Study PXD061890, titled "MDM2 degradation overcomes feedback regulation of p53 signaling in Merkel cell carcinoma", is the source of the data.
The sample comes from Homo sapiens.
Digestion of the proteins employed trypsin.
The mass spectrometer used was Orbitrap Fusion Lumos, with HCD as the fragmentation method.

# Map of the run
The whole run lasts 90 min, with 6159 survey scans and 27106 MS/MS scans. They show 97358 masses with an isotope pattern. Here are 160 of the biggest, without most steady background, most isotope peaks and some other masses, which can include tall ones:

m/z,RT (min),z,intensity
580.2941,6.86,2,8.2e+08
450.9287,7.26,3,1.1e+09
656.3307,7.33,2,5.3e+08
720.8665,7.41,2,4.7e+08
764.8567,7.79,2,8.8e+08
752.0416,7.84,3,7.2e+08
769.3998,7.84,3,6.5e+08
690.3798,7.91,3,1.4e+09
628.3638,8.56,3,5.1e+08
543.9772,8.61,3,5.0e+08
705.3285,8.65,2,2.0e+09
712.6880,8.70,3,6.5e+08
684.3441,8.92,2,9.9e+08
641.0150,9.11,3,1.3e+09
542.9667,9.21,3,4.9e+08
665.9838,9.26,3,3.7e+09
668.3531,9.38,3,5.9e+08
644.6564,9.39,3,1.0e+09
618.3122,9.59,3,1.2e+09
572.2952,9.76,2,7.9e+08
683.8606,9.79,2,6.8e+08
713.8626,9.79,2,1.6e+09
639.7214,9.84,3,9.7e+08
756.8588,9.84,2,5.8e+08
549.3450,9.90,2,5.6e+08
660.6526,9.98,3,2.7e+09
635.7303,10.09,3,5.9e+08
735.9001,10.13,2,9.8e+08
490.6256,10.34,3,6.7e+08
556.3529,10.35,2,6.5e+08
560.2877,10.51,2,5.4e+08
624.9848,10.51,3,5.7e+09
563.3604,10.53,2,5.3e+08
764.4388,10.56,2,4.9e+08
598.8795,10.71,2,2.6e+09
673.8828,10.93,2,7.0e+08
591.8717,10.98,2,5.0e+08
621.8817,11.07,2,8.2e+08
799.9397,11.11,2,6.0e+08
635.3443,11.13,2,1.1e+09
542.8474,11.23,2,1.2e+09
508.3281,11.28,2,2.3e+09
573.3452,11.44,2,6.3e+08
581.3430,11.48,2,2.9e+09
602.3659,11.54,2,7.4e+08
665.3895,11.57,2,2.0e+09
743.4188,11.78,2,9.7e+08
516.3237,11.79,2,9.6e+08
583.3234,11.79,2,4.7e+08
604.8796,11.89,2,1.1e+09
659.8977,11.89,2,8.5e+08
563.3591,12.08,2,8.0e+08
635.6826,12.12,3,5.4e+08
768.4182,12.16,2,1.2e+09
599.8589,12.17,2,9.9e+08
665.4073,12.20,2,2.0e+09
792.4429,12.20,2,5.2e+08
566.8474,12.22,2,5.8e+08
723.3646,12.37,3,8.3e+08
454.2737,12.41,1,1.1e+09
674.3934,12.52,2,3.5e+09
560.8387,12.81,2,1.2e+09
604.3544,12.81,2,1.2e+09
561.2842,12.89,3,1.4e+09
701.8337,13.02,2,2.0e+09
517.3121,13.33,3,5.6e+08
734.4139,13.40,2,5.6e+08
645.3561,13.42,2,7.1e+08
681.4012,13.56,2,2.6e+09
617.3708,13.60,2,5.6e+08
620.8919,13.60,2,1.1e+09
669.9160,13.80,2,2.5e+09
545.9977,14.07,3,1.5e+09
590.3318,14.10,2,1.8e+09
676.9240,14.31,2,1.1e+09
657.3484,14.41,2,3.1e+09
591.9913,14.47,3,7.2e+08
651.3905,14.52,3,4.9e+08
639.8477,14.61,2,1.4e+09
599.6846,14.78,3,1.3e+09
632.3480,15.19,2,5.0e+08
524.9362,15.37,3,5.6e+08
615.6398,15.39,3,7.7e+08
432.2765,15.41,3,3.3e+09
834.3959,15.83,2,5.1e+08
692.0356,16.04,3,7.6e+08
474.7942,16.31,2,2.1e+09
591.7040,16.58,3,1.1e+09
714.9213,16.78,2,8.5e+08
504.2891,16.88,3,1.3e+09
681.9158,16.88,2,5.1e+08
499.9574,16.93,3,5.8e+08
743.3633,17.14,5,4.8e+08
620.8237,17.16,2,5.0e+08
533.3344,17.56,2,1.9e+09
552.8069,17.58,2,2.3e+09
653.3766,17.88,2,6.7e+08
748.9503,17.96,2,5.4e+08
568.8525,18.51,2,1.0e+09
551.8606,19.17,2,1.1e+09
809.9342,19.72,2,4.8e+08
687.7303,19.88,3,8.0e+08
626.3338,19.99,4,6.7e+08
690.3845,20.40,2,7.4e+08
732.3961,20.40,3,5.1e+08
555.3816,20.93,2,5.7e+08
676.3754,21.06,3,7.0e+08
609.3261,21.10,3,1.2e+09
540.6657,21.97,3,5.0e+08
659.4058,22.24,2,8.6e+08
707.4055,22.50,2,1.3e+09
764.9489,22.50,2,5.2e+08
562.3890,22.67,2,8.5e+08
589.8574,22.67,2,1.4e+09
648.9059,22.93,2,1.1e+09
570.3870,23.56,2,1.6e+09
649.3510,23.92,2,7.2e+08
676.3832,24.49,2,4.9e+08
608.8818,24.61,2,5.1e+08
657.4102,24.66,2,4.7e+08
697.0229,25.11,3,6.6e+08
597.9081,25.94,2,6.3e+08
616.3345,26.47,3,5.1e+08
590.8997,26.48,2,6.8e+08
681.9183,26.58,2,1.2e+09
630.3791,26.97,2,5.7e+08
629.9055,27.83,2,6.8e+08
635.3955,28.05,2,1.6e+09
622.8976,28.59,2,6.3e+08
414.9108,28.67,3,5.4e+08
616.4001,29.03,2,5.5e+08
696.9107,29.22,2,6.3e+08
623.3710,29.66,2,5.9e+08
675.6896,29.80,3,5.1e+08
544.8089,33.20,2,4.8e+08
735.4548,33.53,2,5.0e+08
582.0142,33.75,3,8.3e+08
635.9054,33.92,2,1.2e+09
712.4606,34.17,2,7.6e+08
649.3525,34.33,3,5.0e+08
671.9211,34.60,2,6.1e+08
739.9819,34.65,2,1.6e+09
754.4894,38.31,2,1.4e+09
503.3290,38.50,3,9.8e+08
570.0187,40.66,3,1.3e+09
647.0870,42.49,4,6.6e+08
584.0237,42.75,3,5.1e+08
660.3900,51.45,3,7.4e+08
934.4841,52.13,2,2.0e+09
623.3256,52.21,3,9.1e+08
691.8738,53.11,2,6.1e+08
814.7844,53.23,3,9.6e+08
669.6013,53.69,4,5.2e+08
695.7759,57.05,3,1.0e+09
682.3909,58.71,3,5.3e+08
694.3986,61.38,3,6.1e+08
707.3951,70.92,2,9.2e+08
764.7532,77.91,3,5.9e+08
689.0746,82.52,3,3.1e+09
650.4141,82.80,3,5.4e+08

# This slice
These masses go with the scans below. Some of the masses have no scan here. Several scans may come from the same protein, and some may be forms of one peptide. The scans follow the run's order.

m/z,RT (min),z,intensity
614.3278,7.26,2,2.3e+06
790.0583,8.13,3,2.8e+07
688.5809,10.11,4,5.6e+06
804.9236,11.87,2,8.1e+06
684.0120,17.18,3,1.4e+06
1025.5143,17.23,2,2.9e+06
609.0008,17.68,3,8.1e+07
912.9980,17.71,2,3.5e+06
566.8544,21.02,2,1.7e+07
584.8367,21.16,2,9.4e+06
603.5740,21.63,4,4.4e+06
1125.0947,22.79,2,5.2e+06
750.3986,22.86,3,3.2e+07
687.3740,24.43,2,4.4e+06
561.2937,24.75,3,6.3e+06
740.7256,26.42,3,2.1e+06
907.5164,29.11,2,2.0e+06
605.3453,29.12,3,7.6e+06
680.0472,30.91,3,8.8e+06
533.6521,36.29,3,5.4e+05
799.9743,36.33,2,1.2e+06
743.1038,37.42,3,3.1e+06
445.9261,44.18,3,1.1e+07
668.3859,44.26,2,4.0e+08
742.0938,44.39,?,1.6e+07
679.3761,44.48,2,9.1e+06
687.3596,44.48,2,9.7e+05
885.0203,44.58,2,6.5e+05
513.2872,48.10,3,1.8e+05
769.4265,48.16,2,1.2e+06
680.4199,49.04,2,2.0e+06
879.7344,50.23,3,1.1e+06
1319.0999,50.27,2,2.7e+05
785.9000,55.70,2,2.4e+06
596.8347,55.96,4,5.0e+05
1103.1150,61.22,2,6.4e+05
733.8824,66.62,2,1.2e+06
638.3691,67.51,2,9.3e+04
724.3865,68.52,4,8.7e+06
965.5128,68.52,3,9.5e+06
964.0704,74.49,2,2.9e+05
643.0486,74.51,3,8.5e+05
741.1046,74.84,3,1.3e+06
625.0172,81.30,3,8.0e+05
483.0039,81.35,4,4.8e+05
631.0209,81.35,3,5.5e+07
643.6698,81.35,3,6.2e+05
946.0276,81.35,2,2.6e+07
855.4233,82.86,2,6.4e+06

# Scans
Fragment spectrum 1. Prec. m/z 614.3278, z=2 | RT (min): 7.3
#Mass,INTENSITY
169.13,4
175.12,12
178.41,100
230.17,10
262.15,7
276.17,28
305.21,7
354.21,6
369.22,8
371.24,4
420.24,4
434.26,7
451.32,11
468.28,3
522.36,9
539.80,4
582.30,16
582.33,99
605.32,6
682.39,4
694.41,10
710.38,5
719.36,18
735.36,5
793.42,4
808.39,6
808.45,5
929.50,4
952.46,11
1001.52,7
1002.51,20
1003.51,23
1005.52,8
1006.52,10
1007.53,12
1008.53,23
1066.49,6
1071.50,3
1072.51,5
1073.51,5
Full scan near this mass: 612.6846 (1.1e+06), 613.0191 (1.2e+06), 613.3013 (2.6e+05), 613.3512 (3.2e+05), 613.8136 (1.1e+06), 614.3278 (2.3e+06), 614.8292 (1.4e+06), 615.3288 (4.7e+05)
Annotation:
175.12	y1
305.21	whole tag
354.21	y3-NH3
371.24	y3
468.28	b1
582.33	b2
605.32	prec-H2O(2+)
682.39	a3
710.38	b3
793.42	b4-CH4SO
Peptide matches:
1. (tmtpro)-YNQM(ox)PVR - 95%

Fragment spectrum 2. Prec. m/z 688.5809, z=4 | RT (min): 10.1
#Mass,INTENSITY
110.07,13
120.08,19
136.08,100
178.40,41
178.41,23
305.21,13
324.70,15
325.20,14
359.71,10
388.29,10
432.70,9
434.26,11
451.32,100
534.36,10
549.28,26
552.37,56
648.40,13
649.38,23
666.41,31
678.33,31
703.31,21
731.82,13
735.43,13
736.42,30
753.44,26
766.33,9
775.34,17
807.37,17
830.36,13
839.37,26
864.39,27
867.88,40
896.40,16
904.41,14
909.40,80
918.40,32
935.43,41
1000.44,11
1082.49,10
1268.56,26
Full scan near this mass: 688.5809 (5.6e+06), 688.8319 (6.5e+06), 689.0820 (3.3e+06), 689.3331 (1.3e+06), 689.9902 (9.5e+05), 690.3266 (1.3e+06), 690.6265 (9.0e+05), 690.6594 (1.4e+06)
Annotation:
110.07	Imm-H
120.08	Imm-F
136.08	Imm-Y
305.21	whole tag
324.70	y3-H2O(2+)
325.20	y3-NH3(2+)
434.26	b1
451.32	y1
534.36	y2-H2O
549.28	b2
552.37	y2
648.40	y3-H2O
649.38	y3-NH3
666.41	y3
678.33	b3
703.31	b10(2+)
731.82	b11(2+)
735.43	y4-H2O
736.42	y4-NH3
753.44	y4
766.33	b12-H2O(2+)
775.34	b12(2+)
807.37	b4
830.36	b13-H2O(2+)
839.37	b13(2+)
864.39	b5
867.88	b14(2+)
909.40	b15-H2O(2+)
918.40	b15(2+)
935.43	b6
1082.49	b7
1268.56	b9
Peptide matches:
1. (tmtpro)-EDEEGAFGEHGSQGTYSNTK(tmtpro) - 99%

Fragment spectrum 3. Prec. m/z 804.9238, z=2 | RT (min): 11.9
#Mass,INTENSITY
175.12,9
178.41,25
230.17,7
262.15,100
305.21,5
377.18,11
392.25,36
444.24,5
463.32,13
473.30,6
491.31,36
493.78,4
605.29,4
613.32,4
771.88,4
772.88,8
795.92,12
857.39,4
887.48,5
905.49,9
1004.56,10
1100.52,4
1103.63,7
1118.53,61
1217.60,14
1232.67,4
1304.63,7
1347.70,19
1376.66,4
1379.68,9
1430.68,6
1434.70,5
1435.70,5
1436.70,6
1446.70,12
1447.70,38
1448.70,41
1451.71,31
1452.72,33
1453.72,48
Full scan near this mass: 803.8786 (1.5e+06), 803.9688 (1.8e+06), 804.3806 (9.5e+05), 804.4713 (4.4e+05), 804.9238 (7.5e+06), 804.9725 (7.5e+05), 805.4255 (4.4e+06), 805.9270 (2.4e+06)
Annotation:
175.12	y1
262.15	y2
305.21	whole tag
377.18	y3
392.25	b1
463.32	a2
473.30	b2-H2O
491.31	b2
605.29	y5
613.32	internal-PSETVV
795.92	prec-H2O(2+)
887.48	b6-H2O
905.49	b6
1004.56	b7
1100.52	y10-H2O
1103.63	b8
1118.53	y10
1217.60	y11
1232.67	b9
1347.70	b10
Peptide matches:
1. (tmtpro)-SVPSETVVEDSR - 99%

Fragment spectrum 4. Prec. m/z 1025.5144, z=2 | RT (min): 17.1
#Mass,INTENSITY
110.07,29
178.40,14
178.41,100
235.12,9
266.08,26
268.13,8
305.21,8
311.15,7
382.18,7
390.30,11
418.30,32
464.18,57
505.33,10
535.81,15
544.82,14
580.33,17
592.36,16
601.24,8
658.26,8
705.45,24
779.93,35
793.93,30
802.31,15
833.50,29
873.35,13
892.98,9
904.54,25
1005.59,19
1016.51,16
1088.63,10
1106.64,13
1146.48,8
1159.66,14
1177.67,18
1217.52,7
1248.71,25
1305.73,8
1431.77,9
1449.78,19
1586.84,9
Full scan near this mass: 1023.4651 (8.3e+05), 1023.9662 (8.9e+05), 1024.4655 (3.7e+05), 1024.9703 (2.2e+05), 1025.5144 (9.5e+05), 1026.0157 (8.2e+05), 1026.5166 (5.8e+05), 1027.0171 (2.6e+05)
Annotation:
110.07	Imm-H
235.12	internal-HP
266.08	y2
305.21	whole tag
390.30	a1
418.30	b1
464.18	y4
505.33	b2
592.36	b3
601.24	y5
658.26	y6
705.45	b4
793.93	b14(2+)
802.31	y8
833.50	b5
873.35	y9
892.98	b16(2+)
904.54	b6
1005.59	b7
1016.51	prec-H2O(2+)
1088.63	b8-H2O
1106.64	b8
1146.48	y12
1159.66	b9-H2O
1177.67	b9
1217.52	y13
1248.71	b10
1305.73	b11
1431.77	b13-H2O
1449.78	b13
1586.84	b14
Peptide matches:
1. (tmtpro)-ISSIQATTAAGSGHPTSC(cam) - 99%

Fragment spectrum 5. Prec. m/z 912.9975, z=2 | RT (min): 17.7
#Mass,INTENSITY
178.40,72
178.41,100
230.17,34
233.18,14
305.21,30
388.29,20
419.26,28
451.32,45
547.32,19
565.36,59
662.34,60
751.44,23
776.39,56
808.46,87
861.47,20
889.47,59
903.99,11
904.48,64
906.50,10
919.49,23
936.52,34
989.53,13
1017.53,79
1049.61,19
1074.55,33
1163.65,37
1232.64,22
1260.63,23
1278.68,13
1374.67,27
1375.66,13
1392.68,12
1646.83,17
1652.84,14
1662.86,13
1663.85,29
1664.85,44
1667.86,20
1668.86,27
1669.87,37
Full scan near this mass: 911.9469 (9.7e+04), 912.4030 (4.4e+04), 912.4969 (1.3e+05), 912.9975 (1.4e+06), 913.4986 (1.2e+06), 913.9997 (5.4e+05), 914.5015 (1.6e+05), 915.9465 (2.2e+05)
Annotation:
305.21	whole tag
419.26	b1
451.32	y1
547.32	b2
565.36	y2
662.34	b3
751.44	y3
776.39	b4
808.46	y4
861.47	a5
889.47	b5
903.99	prec-H2O(2+)
904.48	prec-NH3(2+)
919.49	y5-NH3
936.52	y5
989.53	a6
1017.53	b6
1049.61	y6
1074.55	b7
1163.65	y7
1232.64	a8
1260.63	b8
1278.68	y8
1374.67	b9
Peptide matches:
1. (tmtpro)-NQDNLQGWNK(tmtpro) - 99%

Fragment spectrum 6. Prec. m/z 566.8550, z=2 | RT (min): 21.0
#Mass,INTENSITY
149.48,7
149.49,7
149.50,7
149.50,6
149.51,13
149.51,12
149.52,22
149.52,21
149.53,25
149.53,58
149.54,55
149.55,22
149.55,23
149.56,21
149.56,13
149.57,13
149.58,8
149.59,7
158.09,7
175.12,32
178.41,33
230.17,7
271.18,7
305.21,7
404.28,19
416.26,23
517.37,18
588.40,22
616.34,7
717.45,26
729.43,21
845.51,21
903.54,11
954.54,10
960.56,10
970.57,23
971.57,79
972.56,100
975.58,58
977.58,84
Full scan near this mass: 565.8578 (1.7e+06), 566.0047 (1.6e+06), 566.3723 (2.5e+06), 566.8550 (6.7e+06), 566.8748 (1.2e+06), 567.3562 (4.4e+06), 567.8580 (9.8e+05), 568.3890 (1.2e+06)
Annotation:
158.09	y1-NH3
175.12	y1
271.18	y2-NH3
305.21	whole tag
404.28	b1
416.26	y3
517.37	b2
588.40	b3
616.34	y5
717.45	b4
729.43	y6
845.51	b5
Peptide matches:
1. (tmtpro)-VLAEQLR - 99%

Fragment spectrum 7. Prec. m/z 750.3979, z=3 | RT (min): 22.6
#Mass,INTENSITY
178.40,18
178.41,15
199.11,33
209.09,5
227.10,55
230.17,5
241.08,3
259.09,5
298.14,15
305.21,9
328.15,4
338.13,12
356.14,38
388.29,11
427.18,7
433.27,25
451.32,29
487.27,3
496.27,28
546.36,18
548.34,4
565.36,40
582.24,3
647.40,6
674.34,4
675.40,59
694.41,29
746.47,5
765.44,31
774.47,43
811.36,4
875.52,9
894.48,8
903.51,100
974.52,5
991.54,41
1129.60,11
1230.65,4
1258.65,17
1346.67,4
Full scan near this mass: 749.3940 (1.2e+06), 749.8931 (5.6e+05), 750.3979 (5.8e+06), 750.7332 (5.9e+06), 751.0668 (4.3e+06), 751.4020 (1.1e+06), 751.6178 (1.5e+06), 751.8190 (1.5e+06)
Annotation:
199.11	internal-EP-CO
209.09	internal-EP-H2O
227.10	internal-EP
241.08	internal-EE-H2O
259.09	internal-EE
298.14	internal-PEA
305.21	whole tag
338.13	internal-EPE-H2O
356.14	internal-EPE
427.18	internal-EPEA
433.27	b1
451.32	y1
487.27	y6-H2O(2+)
496.27	y6(2+)
546.36	b2
548.34	y2-NH3
565.36	y2
582.24	internal-PEEPE
647.40	a3
675.40	b3
694.41	y3
746.47	a4
765.44	y4
774.47	b4
875.52	a5
894.48	y5
903.51	b5
974.52	y6-NH3
991.54	y6
1129.60	b7
1230.65	a8
1258.65	b8
1346.67	y9
Peptide matches:
1. (tmtpro)-QLEVEPEEPEAENK(tmtpro) - 99%

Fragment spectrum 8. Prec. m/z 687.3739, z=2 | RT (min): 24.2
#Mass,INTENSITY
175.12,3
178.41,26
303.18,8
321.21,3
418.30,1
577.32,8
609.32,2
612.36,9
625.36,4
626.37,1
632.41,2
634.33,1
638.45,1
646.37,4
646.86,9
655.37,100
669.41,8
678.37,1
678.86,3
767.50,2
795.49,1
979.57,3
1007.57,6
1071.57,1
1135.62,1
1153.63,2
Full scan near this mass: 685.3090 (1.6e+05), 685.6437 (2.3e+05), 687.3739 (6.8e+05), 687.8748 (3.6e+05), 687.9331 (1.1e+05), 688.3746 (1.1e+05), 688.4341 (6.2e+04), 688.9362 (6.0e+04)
Annotation:
175.12	y1
303.18	y2
418.30	b1
655.37	prec-CH4SO(2+)
678.37	prec-H2O(2+)
678.86	prec-NH3(2+)
767.50	a4
795.49	b4
1007.57	b6-CH4SO
1071.57	b6
1135.62	b7-CH4SO
Peptide matches:
1. (tmtpro)-LLIEM(ox)EQR with a sodium ion in place of a proton (+21.982 Da) (unlocalised) - 40%
2. none of these - 60%

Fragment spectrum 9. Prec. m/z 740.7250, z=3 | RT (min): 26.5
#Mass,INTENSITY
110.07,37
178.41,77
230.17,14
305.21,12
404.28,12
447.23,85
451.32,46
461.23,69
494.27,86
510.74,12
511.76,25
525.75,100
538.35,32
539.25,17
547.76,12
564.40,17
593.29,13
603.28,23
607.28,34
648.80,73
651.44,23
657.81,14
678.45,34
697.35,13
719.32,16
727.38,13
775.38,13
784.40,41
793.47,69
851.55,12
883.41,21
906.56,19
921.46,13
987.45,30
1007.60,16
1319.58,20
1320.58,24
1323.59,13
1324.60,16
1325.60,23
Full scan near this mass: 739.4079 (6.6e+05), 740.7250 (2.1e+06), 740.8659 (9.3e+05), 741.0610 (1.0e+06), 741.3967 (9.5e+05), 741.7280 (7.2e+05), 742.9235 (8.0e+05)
Annotation:
110.07	Imm-H
305.21	whole tag
404.28	b1
451.32	y1
461.23	b5(2+)
525.75	b6(2+)
564.40	y2
607.28	b7(2+)
648.80	b8-H2O(2+)
657.81	b8(2+)
678.45	y3
727.38	b3
784.40	b4
793.47	y4
906.56	y5
921.46	b5
1007.60	y6
Peptide matches:
1. (tmtpro)-VYC(cam)GHEYTIN(deam)NLK(tmtpro) - 98%

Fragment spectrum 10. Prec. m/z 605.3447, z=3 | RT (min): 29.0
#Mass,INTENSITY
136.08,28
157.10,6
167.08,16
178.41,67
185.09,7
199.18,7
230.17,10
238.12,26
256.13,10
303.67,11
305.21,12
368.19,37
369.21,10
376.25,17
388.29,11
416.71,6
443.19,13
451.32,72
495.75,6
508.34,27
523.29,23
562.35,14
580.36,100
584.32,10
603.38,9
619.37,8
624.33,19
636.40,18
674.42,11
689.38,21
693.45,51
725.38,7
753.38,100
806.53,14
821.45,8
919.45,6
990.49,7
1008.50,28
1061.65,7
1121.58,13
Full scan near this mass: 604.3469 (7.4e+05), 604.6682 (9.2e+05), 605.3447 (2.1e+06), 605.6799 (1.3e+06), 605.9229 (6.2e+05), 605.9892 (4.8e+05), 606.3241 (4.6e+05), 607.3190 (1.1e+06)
Annotation:
157.10	internal-PS-CO
167.08	internal-PS-H2O
185.09	internal-PS
238.12	internal-PSA-H2O
256.13	internal-PSA
305.21	whole tag
369.21	internal-PSAL
376.25	b1
451.32	y1
523.29	b2
562.35	y2-H2O
580.36	y2
624.33	b3
689.38	b4-CH4SO
693.45	y3
725.38	a4
753.38	b4
806.53	y4
919.45	b6-H2O
990.49	b7-H2O
1008.50	b7
1061.65	y7
1121.58	b8
Peptide matches:
1. (tmtpro)-AM(ox)TEPSALIEK(tmtpro) - 99%

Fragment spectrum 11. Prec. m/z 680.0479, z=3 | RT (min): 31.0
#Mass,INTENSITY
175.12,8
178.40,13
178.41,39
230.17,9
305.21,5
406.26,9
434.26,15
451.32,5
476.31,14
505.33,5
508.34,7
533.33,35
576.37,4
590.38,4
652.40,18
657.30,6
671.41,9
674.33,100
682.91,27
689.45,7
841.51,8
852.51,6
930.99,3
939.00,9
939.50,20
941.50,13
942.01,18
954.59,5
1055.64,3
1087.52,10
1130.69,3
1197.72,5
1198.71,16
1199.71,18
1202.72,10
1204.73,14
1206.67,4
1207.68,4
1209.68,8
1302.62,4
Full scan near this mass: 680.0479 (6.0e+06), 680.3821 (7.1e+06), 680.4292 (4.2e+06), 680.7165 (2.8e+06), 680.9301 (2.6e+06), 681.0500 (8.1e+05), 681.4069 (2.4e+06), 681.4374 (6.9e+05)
Annotation:
175.12	y1
305.21	whole tag
476.31	b3(2+)
657.30	y5-NH3
674.33	y5
682.91	b7(2+)
1087.52	y9
Peptide matches:
1. (tmtpro)-K(tmtpro)VDLNADPLC(cam)ER - 90%

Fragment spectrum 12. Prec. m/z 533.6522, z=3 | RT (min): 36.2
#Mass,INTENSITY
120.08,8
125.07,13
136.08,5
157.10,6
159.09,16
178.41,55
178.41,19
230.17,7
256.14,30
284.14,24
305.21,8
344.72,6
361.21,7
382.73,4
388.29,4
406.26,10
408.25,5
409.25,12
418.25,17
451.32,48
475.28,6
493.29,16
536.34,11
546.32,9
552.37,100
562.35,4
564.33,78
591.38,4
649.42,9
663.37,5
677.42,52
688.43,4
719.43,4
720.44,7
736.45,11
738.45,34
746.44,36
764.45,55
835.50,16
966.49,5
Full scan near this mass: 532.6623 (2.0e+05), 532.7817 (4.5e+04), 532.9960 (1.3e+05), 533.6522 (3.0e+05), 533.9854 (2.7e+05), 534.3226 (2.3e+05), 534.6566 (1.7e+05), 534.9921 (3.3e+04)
Annotation:
159.09	Imm-W
256.14	internal-PW-CO
284.14	internal-PW
305.21	whole tag
361.21	y3-NH3(2+)
406.26	b1
409.25	y4-H2O(2+)
418.25	y4(2+)
451.32	y1
475.28	b2-H2O
493.29	b2
536.34	a3
546.32	b3-H2O
552.37	y2
564.33	b3
649.42	a4
677.42	b4
720.44	y3-H2O
736.45	a5
738.45	y3
746.44	b5-H2O
764.45	b5
835.50	y4
Peptide matches:
1. (tmtpro)-TSALSPWTK(tmtpro) - 99%

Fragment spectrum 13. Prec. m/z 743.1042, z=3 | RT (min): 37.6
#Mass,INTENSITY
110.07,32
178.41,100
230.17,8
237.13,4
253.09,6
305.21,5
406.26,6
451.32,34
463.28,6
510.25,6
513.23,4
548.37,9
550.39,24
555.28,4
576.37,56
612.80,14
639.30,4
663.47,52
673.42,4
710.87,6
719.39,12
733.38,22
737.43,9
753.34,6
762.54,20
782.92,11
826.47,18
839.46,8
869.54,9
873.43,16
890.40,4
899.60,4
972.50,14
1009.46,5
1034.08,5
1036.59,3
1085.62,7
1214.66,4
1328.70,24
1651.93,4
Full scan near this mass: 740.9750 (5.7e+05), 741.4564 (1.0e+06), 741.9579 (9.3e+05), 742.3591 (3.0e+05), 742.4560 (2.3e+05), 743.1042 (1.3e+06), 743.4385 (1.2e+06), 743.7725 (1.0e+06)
Annotation:
110.07	Imm-H
237.13	internal-HV
305.21	whole tag
406.26	b1
451.32	y1
463.28	b2
510.25	internal-PPVTD
548.37	a3
550.39	y2
576.37	b3
639.30	internal-PPVTDE
663.47	y3
673.42	b4
733.38	b11(2+)
737.43	prec-NH3(3+)
762.54	y4
782.92	b12(2+)
826.47	y12(2+)
839.46	b13(2+)
869.54	b6
899.60	y5
1085.62	b8
1214.66	b9
1328.70	b10
1651.93	y12
Peptide matches:
1. (tmtpro)-TGLPPVTDENHVIVK(tmtpro) - 99%

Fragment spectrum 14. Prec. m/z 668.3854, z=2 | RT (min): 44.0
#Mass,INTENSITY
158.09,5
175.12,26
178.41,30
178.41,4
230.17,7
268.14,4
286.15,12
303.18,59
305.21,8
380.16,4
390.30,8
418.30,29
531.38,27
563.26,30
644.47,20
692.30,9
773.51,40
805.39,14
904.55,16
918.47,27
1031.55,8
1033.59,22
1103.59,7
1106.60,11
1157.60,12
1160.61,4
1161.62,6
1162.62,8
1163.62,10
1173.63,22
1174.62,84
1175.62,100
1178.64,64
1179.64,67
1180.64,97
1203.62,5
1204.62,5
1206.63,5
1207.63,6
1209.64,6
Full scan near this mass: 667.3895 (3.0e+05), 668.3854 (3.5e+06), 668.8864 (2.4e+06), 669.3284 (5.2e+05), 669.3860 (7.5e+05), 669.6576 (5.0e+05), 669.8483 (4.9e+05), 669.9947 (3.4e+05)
Annotation:
158.09	y1-NH3
175.12	y1
286.15	y2-NH3
303.18	y2
305.21	whole tag
390.30	a1
418.30	b1
531.38	b2
563.26	y4
644.47	b3
692.30	y5
773.51	b4
805.39	y6
904.55	b5
918.47	y7
1033.59	b6
Peptide matches:
1. (tmtpro)-LLIEMEQR - 99%

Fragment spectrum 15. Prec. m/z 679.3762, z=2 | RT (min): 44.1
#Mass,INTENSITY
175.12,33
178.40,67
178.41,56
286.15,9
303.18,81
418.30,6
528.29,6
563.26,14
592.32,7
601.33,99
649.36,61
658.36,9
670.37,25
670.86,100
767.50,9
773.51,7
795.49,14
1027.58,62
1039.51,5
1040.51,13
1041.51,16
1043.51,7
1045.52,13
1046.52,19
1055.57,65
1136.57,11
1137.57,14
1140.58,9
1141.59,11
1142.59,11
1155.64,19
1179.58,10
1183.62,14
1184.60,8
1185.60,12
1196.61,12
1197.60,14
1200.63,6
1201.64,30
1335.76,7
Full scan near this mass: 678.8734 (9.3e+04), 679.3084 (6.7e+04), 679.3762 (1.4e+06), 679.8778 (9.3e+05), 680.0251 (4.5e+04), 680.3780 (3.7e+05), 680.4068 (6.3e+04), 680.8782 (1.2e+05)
Compared with scan 14, the neutral mass is about 21.98 Da heavier. Shared peaks include scan 14's b1, y1, y2 and y4. Moved by the same mass: that scan's b4 to 795.49, b6 to 1055.57.
Annotation:
175.12	y1
286.15	y2-NH3
303.18	y2
418.30	b1
563.26	y4
670.37	prec-H2O(2+)
670.86	prec-NH3(2+)
767.50	a4
795.49	b4
1027.58	a6
1055.57	b6
1155.64	a7
1183.62	b7
Peptide matches:
1. (tmtpro)-LLIEMEQR and a sodium ion in place of a proton (+21.982 Da), position not fixed by the fragments - 90%

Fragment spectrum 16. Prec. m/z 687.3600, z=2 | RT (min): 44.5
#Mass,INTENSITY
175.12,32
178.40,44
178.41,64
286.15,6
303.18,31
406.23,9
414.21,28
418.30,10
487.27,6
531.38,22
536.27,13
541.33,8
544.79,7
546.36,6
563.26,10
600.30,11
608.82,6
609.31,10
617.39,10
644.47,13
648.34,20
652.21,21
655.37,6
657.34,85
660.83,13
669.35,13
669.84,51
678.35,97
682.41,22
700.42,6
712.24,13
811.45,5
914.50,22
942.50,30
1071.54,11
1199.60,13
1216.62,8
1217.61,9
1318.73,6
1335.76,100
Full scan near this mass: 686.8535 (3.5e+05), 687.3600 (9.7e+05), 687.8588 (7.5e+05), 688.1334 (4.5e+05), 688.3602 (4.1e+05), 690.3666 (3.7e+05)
Compared with scan 14, this peptide measures about 37.95 Da heavier. The peaks in common include that scan's b1, b2, b3, y1, y2 and y4. Moved by the same mass: that scan's b4 to 811.45, b5 to 942.50, b6 to 1071.54.
Annotation:
175.12	y1
286.15	y2-NH3
303.18	y2
414.21	y3-H2O
418.30	b1
531.38	b2
563.26	y4
644.47	b3
678.35	prec-H2O(2+)
712.24	y5-H2O
811.45	b4
914.50	a5
942.50	b5
1071.54	b6
1199.60	b7
Peptide matches:
1. (tmtpro)-LLIEMEQR + a calcium ion in place of two protons (+37.947 Da) (site open) - 90%

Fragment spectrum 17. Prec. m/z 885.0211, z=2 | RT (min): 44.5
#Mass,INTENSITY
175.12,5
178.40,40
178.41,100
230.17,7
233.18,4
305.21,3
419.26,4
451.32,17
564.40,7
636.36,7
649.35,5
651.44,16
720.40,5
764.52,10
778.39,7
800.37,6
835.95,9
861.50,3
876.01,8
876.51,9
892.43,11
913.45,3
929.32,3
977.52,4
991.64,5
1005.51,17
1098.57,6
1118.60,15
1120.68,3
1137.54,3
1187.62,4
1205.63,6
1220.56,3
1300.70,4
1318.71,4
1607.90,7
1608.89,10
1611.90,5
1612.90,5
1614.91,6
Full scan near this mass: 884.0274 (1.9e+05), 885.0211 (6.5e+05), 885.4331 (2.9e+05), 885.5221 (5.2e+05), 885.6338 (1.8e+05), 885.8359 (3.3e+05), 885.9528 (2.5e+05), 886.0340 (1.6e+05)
Annotation:
305.21	whole tag
419.26	b1
451.32	y1
564.40	y2
649.35	b3
651.44	y3
764.52	y4
778.39	b4
876.01	prec-H2O(2+)
876.51	prec-NH3(2+)
892.43	b5
977.52	a6
991.64	y6
1005.51	b6
1118.60	b7
1120.68	y7
1187.62	b8-H2O
1205.63	b8
1300.70	b9-H2O
1318.71	b9
Peptide matches:
1. (tmtpro)-NTEENLLSLK(tmtpro) - 99%

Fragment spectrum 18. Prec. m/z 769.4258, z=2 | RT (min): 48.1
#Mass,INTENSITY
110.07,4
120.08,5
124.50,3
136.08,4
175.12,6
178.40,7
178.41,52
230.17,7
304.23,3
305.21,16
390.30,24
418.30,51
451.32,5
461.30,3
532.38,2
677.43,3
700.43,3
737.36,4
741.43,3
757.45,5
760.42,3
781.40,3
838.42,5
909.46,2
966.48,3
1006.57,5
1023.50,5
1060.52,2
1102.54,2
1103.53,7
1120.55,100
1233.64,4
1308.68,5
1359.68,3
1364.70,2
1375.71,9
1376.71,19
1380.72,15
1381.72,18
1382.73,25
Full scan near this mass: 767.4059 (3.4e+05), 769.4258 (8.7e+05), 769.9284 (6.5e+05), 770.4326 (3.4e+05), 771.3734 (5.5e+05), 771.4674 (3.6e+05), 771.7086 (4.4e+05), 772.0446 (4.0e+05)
Annotation:
120.08	Imm-F
175.12	y1
305.21	whole tag
390.30	a1
418.30	b1
700.43	b5
757.45	b6
760.42	prec-H2O(2+)
781.40	y7
838.42	y8
909.46	y9
966.48	y10
1023.50	y11
1102.54	y12-H2O
1103.53	y12-NH3
1120.55	y12
Peptide matches:
1. (tmtpro)-LPGGAGPASGFFR - 99%

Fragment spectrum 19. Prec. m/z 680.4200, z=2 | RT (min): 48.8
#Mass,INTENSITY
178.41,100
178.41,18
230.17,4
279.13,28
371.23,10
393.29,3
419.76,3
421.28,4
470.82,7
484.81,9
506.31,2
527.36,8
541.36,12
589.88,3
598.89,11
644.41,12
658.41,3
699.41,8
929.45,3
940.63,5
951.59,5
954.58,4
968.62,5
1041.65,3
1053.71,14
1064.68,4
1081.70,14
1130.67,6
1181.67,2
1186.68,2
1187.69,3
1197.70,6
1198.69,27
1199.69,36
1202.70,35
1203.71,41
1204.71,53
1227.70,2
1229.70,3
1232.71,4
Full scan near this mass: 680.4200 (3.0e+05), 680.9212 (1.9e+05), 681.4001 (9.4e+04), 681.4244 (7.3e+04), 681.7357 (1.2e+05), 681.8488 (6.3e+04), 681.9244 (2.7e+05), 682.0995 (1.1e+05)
Annotation: none made
Peptide matches: not identified

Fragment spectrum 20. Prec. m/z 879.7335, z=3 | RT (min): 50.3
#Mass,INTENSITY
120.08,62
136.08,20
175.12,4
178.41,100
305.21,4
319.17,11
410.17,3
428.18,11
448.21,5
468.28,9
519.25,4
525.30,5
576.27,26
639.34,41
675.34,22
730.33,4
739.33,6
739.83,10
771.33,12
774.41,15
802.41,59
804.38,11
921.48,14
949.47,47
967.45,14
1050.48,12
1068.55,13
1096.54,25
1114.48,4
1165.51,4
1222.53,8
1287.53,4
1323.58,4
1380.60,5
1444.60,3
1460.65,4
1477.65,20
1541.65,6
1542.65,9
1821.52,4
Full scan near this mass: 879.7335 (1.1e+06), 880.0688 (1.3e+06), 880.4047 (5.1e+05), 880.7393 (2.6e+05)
Annotation:
120.08	Imm-F
136.08	Imm-Y
175.12	y1
305.21	whole tag
319.17	y3
428.18	internal-PGTGD
448.21	y4
468.28	b1
519.25	y5
525.30	b2
576.27	y6
639.34	b3
675.34	y7
739.33	y15-CH4SO(2+)
739.83	y15-CH4SO(2+) M+1
771.33	y15(2+)
774.41	a4
802.41	b4
804.38	y8
921.48	a5
949.47	b5
967.45	y9
1050.48	y10-CH4SO
1068.55	a6
1096.54	b6
1114.48	y10
1165.51	y11-CH4SO
1222.53	y12-CH4SO
1323.58	y13-CH4SO
1380.60	y14-CH4SO
1444.60	y14
1477.65	y15-CH4SO
1541.65	y15
1542.65	y15 M+1
Peptide matches:
1. (tmtpro)-YGNYFFPGTGDM(ox)YEVGAESGR - 99%

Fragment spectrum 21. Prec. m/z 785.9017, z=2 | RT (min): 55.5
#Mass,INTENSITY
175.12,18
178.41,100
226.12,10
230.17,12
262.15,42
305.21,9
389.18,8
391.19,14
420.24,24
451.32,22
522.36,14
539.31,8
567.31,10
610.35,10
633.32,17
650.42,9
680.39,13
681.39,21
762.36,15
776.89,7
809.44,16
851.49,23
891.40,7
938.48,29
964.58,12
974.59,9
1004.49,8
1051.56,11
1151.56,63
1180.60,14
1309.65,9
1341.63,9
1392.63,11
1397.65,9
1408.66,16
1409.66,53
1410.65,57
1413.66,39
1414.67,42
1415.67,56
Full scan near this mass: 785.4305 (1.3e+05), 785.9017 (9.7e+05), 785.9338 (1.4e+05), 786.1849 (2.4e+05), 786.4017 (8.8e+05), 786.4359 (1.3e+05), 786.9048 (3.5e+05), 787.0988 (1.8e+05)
Annotation:
175.12	y1
262.15	y2
305.21	whole tag
391.19	y3
420.24	b1
539.31	a2
567.31	b2
633.32	y5
680.39	b3
762.36	y6
776.89	prec-H2O(2+)
809.44	b4
891.40	y7
938.48	b5
1004.49	y8
1051.56	b6
1151.56	y9
1180.60	b7
1309.65	b8
Peptide matches:
1. (tmtpro)-DFLEELEESR - 99%

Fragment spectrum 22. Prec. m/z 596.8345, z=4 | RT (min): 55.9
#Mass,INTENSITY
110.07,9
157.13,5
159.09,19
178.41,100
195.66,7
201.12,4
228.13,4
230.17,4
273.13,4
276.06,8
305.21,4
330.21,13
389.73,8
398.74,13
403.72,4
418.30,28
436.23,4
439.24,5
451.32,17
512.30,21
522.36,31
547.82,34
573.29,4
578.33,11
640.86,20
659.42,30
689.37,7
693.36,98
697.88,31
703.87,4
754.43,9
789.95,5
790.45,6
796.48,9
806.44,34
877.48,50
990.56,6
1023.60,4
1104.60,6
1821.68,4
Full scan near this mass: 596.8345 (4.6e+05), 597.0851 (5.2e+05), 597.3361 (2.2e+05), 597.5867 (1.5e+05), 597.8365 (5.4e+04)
Annotation:
110.07	Imm-H
159.09	Imm-W
228.13	internal-IN
276.06	internal-C(cam)D
305.21	whole tag
330.21	y3(2+)
398.74	y4(2+)
418.30	b1
451.32	y1
512.30	y7(2+)
522.36	y2
547.82	y8(2+)
578.33	b2
640.86	y9(2+)
659.42	y3
689.37	y10-NH3(2+)
693.36	b3
697.88	y10(2+)
754.43	y11(2+)
789.95	y12(2+)
790.45	y12(2+) M+1
796.48	y4
806.44	b4
877.48	b5
990.56	b6
1023.60	y7
1104.60	b7
Peptide matches:
1. (tmtpro)-IC(cam)DIAINWAGGLHHAK(tmtpro) - 99%

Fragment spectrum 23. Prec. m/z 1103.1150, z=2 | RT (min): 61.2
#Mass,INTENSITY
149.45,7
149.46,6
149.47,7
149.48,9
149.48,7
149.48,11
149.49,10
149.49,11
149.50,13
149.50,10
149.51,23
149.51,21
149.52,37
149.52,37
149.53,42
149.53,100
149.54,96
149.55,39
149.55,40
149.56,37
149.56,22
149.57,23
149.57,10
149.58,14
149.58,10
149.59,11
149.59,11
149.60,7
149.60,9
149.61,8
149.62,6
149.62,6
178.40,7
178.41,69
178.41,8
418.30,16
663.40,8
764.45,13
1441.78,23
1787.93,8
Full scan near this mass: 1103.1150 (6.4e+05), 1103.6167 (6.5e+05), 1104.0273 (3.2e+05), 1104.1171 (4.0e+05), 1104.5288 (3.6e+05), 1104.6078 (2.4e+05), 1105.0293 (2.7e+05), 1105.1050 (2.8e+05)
Annotation:
418.30	b1
663.40	b4
764.45	b5
1441.78	y13
1787.93	y17
Peptide matches:
1. (tmtpro)-LSSATPTSLQVVWSTPAR - 60%
2. none of these - 40%

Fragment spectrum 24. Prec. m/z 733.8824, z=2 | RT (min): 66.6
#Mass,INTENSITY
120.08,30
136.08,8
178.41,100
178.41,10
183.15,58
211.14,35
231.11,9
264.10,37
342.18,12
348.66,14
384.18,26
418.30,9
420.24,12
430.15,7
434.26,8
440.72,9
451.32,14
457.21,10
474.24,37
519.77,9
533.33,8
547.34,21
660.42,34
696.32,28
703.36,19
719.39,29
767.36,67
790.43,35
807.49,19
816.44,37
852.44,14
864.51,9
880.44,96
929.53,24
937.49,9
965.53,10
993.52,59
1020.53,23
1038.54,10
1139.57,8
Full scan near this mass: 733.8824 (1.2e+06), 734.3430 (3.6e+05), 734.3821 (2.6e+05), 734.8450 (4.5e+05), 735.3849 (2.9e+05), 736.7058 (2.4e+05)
Annotation:
264.10	y2
342.18	internal-PLM
420.24	b1
457.21	y4-NH3
474.24	y4
696.32	b3
703.36	b4-CH4SO
767.36	b4
816.44	b5-CH4SO
852.44	a5
880.44	b5
929.53	b6-CH4SO
965.53	a6
993.52	b6
Peptide matches:
1. (tmtpro)-DM(ox)EALLPLMN - 99%

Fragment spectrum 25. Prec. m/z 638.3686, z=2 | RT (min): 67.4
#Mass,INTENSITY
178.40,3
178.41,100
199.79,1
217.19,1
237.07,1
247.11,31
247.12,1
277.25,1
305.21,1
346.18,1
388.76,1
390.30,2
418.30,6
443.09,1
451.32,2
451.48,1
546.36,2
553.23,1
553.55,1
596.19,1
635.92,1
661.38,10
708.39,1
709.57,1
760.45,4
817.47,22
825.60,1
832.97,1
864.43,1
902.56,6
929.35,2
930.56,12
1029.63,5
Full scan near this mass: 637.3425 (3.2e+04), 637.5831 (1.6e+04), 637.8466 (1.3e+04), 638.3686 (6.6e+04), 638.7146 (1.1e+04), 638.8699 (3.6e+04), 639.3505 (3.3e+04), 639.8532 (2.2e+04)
Annotation:
247.11	y2
305.21	whole tag
346.18	y3
390.30	a1
418.30	b1
546.36	b2
661.38	b3
760.45	b4
817.47	b5
902.56	a6
930.56	b6
1029.63	b7
Peptide matches:
1. (tmtpro)-IQDVGLVPM - 99%

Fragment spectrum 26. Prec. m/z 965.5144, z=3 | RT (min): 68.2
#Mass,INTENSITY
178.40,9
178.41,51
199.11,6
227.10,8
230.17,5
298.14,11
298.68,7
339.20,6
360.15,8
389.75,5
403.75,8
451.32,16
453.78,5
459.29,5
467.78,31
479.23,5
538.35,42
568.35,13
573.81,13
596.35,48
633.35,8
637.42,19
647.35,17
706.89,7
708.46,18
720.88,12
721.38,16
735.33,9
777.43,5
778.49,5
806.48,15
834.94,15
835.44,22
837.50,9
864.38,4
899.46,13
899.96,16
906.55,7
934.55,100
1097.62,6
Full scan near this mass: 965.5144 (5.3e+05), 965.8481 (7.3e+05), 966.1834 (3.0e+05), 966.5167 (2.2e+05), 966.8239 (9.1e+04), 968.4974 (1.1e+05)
Annotation:
199.11	internal-PE-CO
227.10	internal-PE
298.14	internal-PEA
298.68	b3(2+)
339.20	internal-PLQ
360.15	internal-PDF
403.75	b5(2+)
451.32	y1
459.29	b2
467.78	b6(2+)
538.35	y2
568.35	a3
573.81	b8(2+)
596.35	b3
637.42	y3
647.35	b9(2+)
708.46	y4
720.88	b10(2+)
721.38	b10(2+) M+1
735.33	internal-PDFFLD
777.43	b11(2+)
778.49	a5
806.48	b5
834.94	b12(2+)
835.44	b12(2+) M+1
837.50	y5
899.46	b13(2+)
899.96	b13(2+) M+1
906.55	a6
934.55	b6
1097.62	y7
Peptide matches:
1. (tmtpro)-PGHPLQPDFFLDEYPEAVSK(tmtpro) - 99%

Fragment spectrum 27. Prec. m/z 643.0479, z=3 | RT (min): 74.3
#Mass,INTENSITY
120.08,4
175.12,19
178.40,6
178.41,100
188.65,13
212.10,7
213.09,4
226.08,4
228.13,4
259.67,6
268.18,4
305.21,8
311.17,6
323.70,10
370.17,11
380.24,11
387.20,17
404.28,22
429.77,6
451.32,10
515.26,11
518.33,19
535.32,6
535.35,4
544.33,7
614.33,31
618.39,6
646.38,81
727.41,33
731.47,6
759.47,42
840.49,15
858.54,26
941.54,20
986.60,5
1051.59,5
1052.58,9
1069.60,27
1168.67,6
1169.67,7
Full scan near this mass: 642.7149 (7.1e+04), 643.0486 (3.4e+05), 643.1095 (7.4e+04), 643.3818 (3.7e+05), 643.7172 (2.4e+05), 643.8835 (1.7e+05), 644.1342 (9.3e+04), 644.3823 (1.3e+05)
Annotation:
175.12	y1
213.09	internal-PD
228.13	internal-VQ
305.21	whole tag
370.17	y3-NH3
387.20	y3
404.28	b1
515.26	y4
518.33	b2
614.33	y5
618.39	a3
646.38	b3
727.41	y6
731.47	a4
759.47	b4
840.49	y7
858.54	b5
941.54	y8
986.60	b6
1051.59	y9-H2O
1052.58	y9-NH3
1069.60	y9
1168.67	y10
1169.67	y10 M+1
Peptide matches:
1. (tmtpro)-VNQLVQTLIVQPDR - 99%

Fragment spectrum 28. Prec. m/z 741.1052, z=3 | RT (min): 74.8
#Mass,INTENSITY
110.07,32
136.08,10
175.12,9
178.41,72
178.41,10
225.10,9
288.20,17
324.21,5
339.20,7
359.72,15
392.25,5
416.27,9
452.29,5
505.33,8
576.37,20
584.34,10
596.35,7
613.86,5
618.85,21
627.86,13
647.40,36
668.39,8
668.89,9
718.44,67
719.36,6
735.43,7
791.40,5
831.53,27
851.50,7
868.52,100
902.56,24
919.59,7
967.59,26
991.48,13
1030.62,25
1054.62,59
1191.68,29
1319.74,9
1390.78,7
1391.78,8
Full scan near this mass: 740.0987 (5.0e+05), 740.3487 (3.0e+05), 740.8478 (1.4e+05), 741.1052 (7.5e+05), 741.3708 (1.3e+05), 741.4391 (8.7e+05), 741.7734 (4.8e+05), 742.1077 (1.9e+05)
Annotation:
110.07	Imm-H
175.12	y1
225.10	internal-HS
288.20	y2
339.20	internal-PLQ
392.25	b1
452.29	internal-PLQL
505.33	b2
576.37	b3
584.34	b9(2+)
596.35	y10(2+)
618.85	b10-H2O(2+)
627.86	b10(2+)
647.40	b4
668.39	b11-H2O(2+)
668.89	b11-H2O(2+) M+1
718.44	b5
735.43	prec-NH3(3+)
831.53	b6
851.50	y7-NH3
868.52	y7
902.56	b7
967.59	y8
1030.62	b8
1054.62	y9
1191.68	y10
1319.74	y11
1390.78	y12
1391.78	y12 M+1
Peptide matches:
1. (tmtpro)-SLAAALAQHSVPLQLELR - 99%

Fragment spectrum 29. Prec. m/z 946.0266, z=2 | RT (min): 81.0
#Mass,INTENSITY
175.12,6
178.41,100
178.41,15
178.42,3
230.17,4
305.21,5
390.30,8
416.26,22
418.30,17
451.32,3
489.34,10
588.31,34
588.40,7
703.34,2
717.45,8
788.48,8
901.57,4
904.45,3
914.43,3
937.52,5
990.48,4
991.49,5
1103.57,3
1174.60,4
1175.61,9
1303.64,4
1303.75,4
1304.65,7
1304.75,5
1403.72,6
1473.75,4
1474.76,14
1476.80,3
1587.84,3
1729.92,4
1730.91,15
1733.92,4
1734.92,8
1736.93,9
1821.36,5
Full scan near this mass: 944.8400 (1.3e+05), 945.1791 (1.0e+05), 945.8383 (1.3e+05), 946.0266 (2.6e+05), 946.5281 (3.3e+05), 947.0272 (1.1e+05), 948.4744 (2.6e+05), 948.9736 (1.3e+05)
Annotation:
175.12	y1
305.21	whole tag
390.30	a1
416.26	y4
418.30	b1
489.34	b2
588.31	y6
588.40	b3
703.34	y7
717.45	b4
788.48	b5
901.57	b6
937.52	prec-NH3(2+)
990.48	y10
991.49	y10 M+1
1103.57	y11
1174.60	y12
1303.64	y13
1303.75	b10
1304.75	b10 M+1
1473.75	y15
Peptide matches:
1. (tmtpro)-LAVEALSSLDGDLAGR - 99%

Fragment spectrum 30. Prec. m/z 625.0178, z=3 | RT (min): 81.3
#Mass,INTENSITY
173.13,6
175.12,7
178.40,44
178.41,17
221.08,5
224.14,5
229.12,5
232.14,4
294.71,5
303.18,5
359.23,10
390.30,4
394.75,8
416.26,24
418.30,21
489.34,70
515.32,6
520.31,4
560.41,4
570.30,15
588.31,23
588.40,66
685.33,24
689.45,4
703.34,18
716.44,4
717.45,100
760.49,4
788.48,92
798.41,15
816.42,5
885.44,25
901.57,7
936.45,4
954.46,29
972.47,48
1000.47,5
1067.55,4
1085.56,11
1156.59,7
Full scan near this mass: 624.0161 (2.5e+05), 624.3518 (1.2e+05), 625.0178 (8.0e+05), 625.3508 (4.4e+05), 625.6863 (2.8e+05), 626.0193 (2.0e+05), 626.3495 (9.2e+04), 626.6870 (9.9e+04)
Annotation: none made
Peptide matches: not identified

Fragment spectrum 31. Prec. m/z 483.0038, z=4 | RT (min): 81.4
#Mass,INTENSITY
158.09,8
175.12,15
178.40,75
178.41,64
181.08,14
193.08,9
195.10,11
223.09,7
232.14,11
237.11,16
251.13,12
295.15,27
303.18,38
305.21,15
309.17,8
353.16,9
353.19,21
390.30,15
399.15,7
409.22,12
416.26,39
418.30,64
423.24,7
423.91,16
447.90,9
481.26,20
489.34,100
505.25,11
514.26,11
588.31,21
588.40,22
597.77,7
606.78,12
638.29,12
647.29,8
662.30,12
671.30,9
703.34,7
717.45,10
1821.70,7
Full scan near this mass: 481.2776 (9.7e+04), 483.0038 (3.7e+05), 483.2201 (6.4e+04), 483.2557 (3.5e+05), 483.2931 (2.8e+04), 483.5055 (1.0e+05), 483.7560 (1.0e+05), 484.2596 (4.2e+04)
Compared with scan 29, the neutral mass is about 37.95 Da heavier. Shared peaks include that scan's b1, b2, b3, b4, y1, y4 and y6.
Annotation:
158.09	y1-NH3
175.12	y1
232.14	y2
303.18	y3
305.21	whole tag
390.30	a1
416.26	y4
418.30	b1
489.34	b2
514.26	y5-NH3
588.31	y6
588.40	b3
597.77	y12-H2O(2+)
606.78	y12(2+)
662.30	y13-H2O(2+)
671.30	y13(2+)
717.45	b4
Peptide matches:
1. (tmtpro)-LAVEALSSLDGDLAGR with a calcium ion in place of two protons (+37.947 Da); the site is not settled - 90%

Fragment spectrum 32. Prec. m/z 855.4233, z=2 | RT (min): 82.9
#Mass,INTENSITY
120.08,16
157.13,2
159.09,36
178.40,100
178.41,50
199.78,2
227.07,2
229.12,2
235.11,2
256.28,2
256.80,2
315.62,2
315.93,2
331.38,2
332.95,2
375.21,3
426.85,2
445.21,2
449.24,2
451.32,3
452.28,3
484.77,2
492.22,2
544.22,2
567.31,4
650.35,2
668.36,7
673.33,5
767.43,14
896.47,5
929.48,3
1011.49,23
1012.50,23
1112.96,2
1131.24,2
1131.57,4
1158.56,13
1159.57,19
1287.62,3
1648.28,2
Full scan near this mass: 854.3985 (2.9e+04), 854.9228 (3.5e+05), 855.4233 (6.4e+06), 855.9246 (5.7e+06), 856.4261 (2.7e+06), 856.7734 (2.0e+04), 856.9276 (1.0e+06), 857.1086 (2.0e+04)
Annotation:
120.08	Imm-F
159.09	Imm-W
452.28	b1
567.31	b2
650.35	b3-H2O
668.36	b3
767.43	b4
896.47	b5
1011.49	b6
1012.50	b6 M+1
1158.56	b7
Peptide matches:
1. (tmtpro)-FDTVEDFWALY - 99%

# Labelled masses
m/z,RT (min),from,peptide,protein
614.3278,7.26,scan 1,(tmtpro)-YNQM(ox)PVR,BRCA1
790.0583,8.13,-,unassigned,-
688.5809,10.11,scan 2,(tmtpro)-EDEEGAFGEHGSQGTYSNTK(tmtpro),MAP2
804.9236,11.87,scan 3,(tmtpro)-SVPSETVVEDSR,MAP2
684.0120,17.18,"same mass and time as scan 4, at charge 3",(tmtpro)-ISSIQATTAAGSGHPTSC(cam),TKT
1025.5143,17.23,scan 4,(tmtpro)-ISSIQATTAAGSGHPTSC(cam),TKT
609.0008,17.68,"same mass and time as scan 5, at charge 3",(tmtpro)-NQDNLQGWNK(tmtpro),CMPK1
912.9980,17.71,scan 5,(tmtpro)-NQDNLQGWNK(tmtpro),CMPK1
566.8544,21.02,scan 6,(tmtpro)-VLAEQLR,RMI2
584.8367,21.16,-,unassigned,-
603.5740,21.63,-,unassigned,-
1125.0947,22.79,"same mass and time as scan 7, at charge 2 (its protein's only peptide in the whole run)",(tmtpro)-QLEVEPEEPEAENK(tmtpro),LONP1 (rests on one peptide)
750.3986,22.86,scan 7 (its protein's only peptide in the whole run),(tmtpro)-QLEVEPEEPEAENK(tmtpro),LONP1 (rests on one peptide)
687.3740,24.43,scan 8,(tmtpro)-LLIEM(ox)EQR + a sodium ion in place of a proton (+21.982 Da) (site open) (only a guess),"CKB, if the peptide is right"
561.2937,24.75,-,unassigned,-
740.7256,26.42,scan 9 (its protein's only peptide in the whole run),(tmtpro)-VYC(cam)GHEYTIN(deam)NLK(tmtpro),HAGH (rests on one peptide)
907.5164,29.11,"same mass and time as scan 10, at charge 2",(tmtpro)-AM(ox)TEPSALIEK(tmtpro),MAP2
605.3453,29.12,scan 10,(tmtpro)-AM(ox)TEPSALIEK(tmtpro),MAP2
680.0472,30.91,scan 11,(tmtpro)-K(tmtpro)VDLNADPLC(cam)ER,BRCA1
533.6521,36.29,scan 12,(tmtpro)-TSALSPWTK(tmtpro),USH2A
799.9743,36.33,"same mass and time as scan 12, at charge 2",(tmtpro)-TSALSPWTK(tmtpro),USH2A
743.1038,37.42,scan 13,(tmtpro)-TGLPPVTDENHVIVK(tmtpro),MAP2
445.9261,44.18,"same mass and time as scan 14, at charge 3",(tmtpro)-LLIEMEQR,CKB
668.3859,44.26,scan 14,(tmtpro)-LLIEMEQR,CKB
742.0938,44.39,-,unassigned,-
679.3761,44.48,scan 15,(tmtpro)-LLIEMEQR + a sodium ion in place of a proton (+21.982 Da) (site open),CKB
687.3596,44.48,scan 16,(tmtpro)-LLIEMEQR with a calcium ion in place of two protons (+37.947 Da) (unlocalised),CKB
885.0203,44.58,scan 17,(tmtpro)-NTEENLLSLK(tmtpro),BRCA1
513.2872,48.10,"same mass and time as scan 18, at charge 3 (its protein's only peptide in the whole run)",(tmtpro)-LPGGAGPASGFFR,ARHGAP19 (rests on one peptide)
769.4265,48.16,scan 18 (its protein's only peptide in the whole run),(tmtpro)-LPGGAGPASGFFR,ARHGAP19 (rests on one peptide)
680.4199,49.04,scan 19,unassigned,-
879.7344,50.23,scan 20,(tmtpro)-YGNYFFPGTGDM(ox)YEVGAESGR,HDAC3
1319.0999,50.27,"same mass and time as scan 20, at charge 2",(tmtpro)-YGNYFFPGTGDM(ox)YEVGAESGR,HDAC3
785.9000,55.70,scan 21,(tmtpro)-DFLEELEESR,SPTB
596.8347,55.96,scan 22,(tmtpro)-IC(cam)DIAINWAGGLHHAK(tmtpro),HDAC3
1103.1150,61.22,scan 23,(tmtpro)-LSSATPTSLQVVWSTPAR (uncertain),"USH2A, if the peptide is right"
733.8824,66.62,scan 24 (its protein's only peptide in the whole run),(tmtpro)-DM(ox)EALLPLMN,CCDC47 (rests on one peptide)
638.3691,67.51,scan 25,(tmtpro)-IQDVGLVPM,MRPL12
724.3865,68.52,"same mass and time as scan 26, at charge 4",(tmtpro)-PGHPLQPDFFLDEYPEAVSK(tmtpro),HSDL2
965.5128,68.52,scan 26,(tmtpro)-PGHPLQPDFFLDEYPEAVSK(tmtpro),HSDL2
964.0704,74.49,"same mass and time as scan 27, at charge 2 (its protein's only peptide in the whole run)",(tmtpro)-VNQLVQTLIVQPDR,ARHGAP4 (rests on one peptide)
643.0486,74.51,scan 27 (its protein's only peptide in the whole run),(tmtpro)-VNQLVQTLIVQPDR,ARHGAP4 (rests on one peptide)
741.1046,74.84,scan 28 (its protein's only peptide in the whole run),(tmtpro)-SLAAALAQHSVPLQLELR,TRADD (rests on one peptide)
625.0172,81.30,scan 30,unassigned,-
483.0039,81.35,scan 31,(tmtpro)-LAVEALSSLDGDLAGR with a calcium ion in place of two protons (+37.947 Da); the site is not settled,CKB
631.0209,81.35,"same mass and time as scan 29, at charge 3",(tmtpro)-LAVEALSSLDGDLAGR,CKB
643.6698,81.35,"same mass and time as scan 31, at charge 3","(tmtpro)-LAVEALSSLDGDLAGR plus a calcium ion in place of two protons (+37.947 Da), site not determined",CKB
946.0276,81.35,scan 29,(tmtpro)-LAVEALSSLDGDLAGR,CKB
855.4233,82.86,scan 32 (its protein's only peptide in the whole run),(tmtpro)-FDTVEDFWALY,EIF4E (rests on one peptide)

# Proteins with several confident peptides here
- Scans 1, 11 and 17: 3 peptides of Breast cancer type 1 susceptibility protein (BRCA1, P38398). These scans cover residues 339-350, 655-661 and 1255-1264 of its 1863 residues.
- Scans 2, 3, 10 and 13: 4 peptides of Microtubule-associated protein 2 (MAP2, P11137). These scans cover residues 52-71, 520-530 and 833-859 of its 1827 residues.
- Scans 14, 15, 16, 29 and 31: 2 peptides of Creatine kinase B-type (CKB, P12277). These scans cover residues 157-172 and 359-366 of its 381 residues. Scan 8 may belong here too.
- Scans 20 and 22: 2 peptides of Histone deacetylase 3 (HDAC3, O15379). These scans cover residues 122-137 and 195-215 of its 428 residues.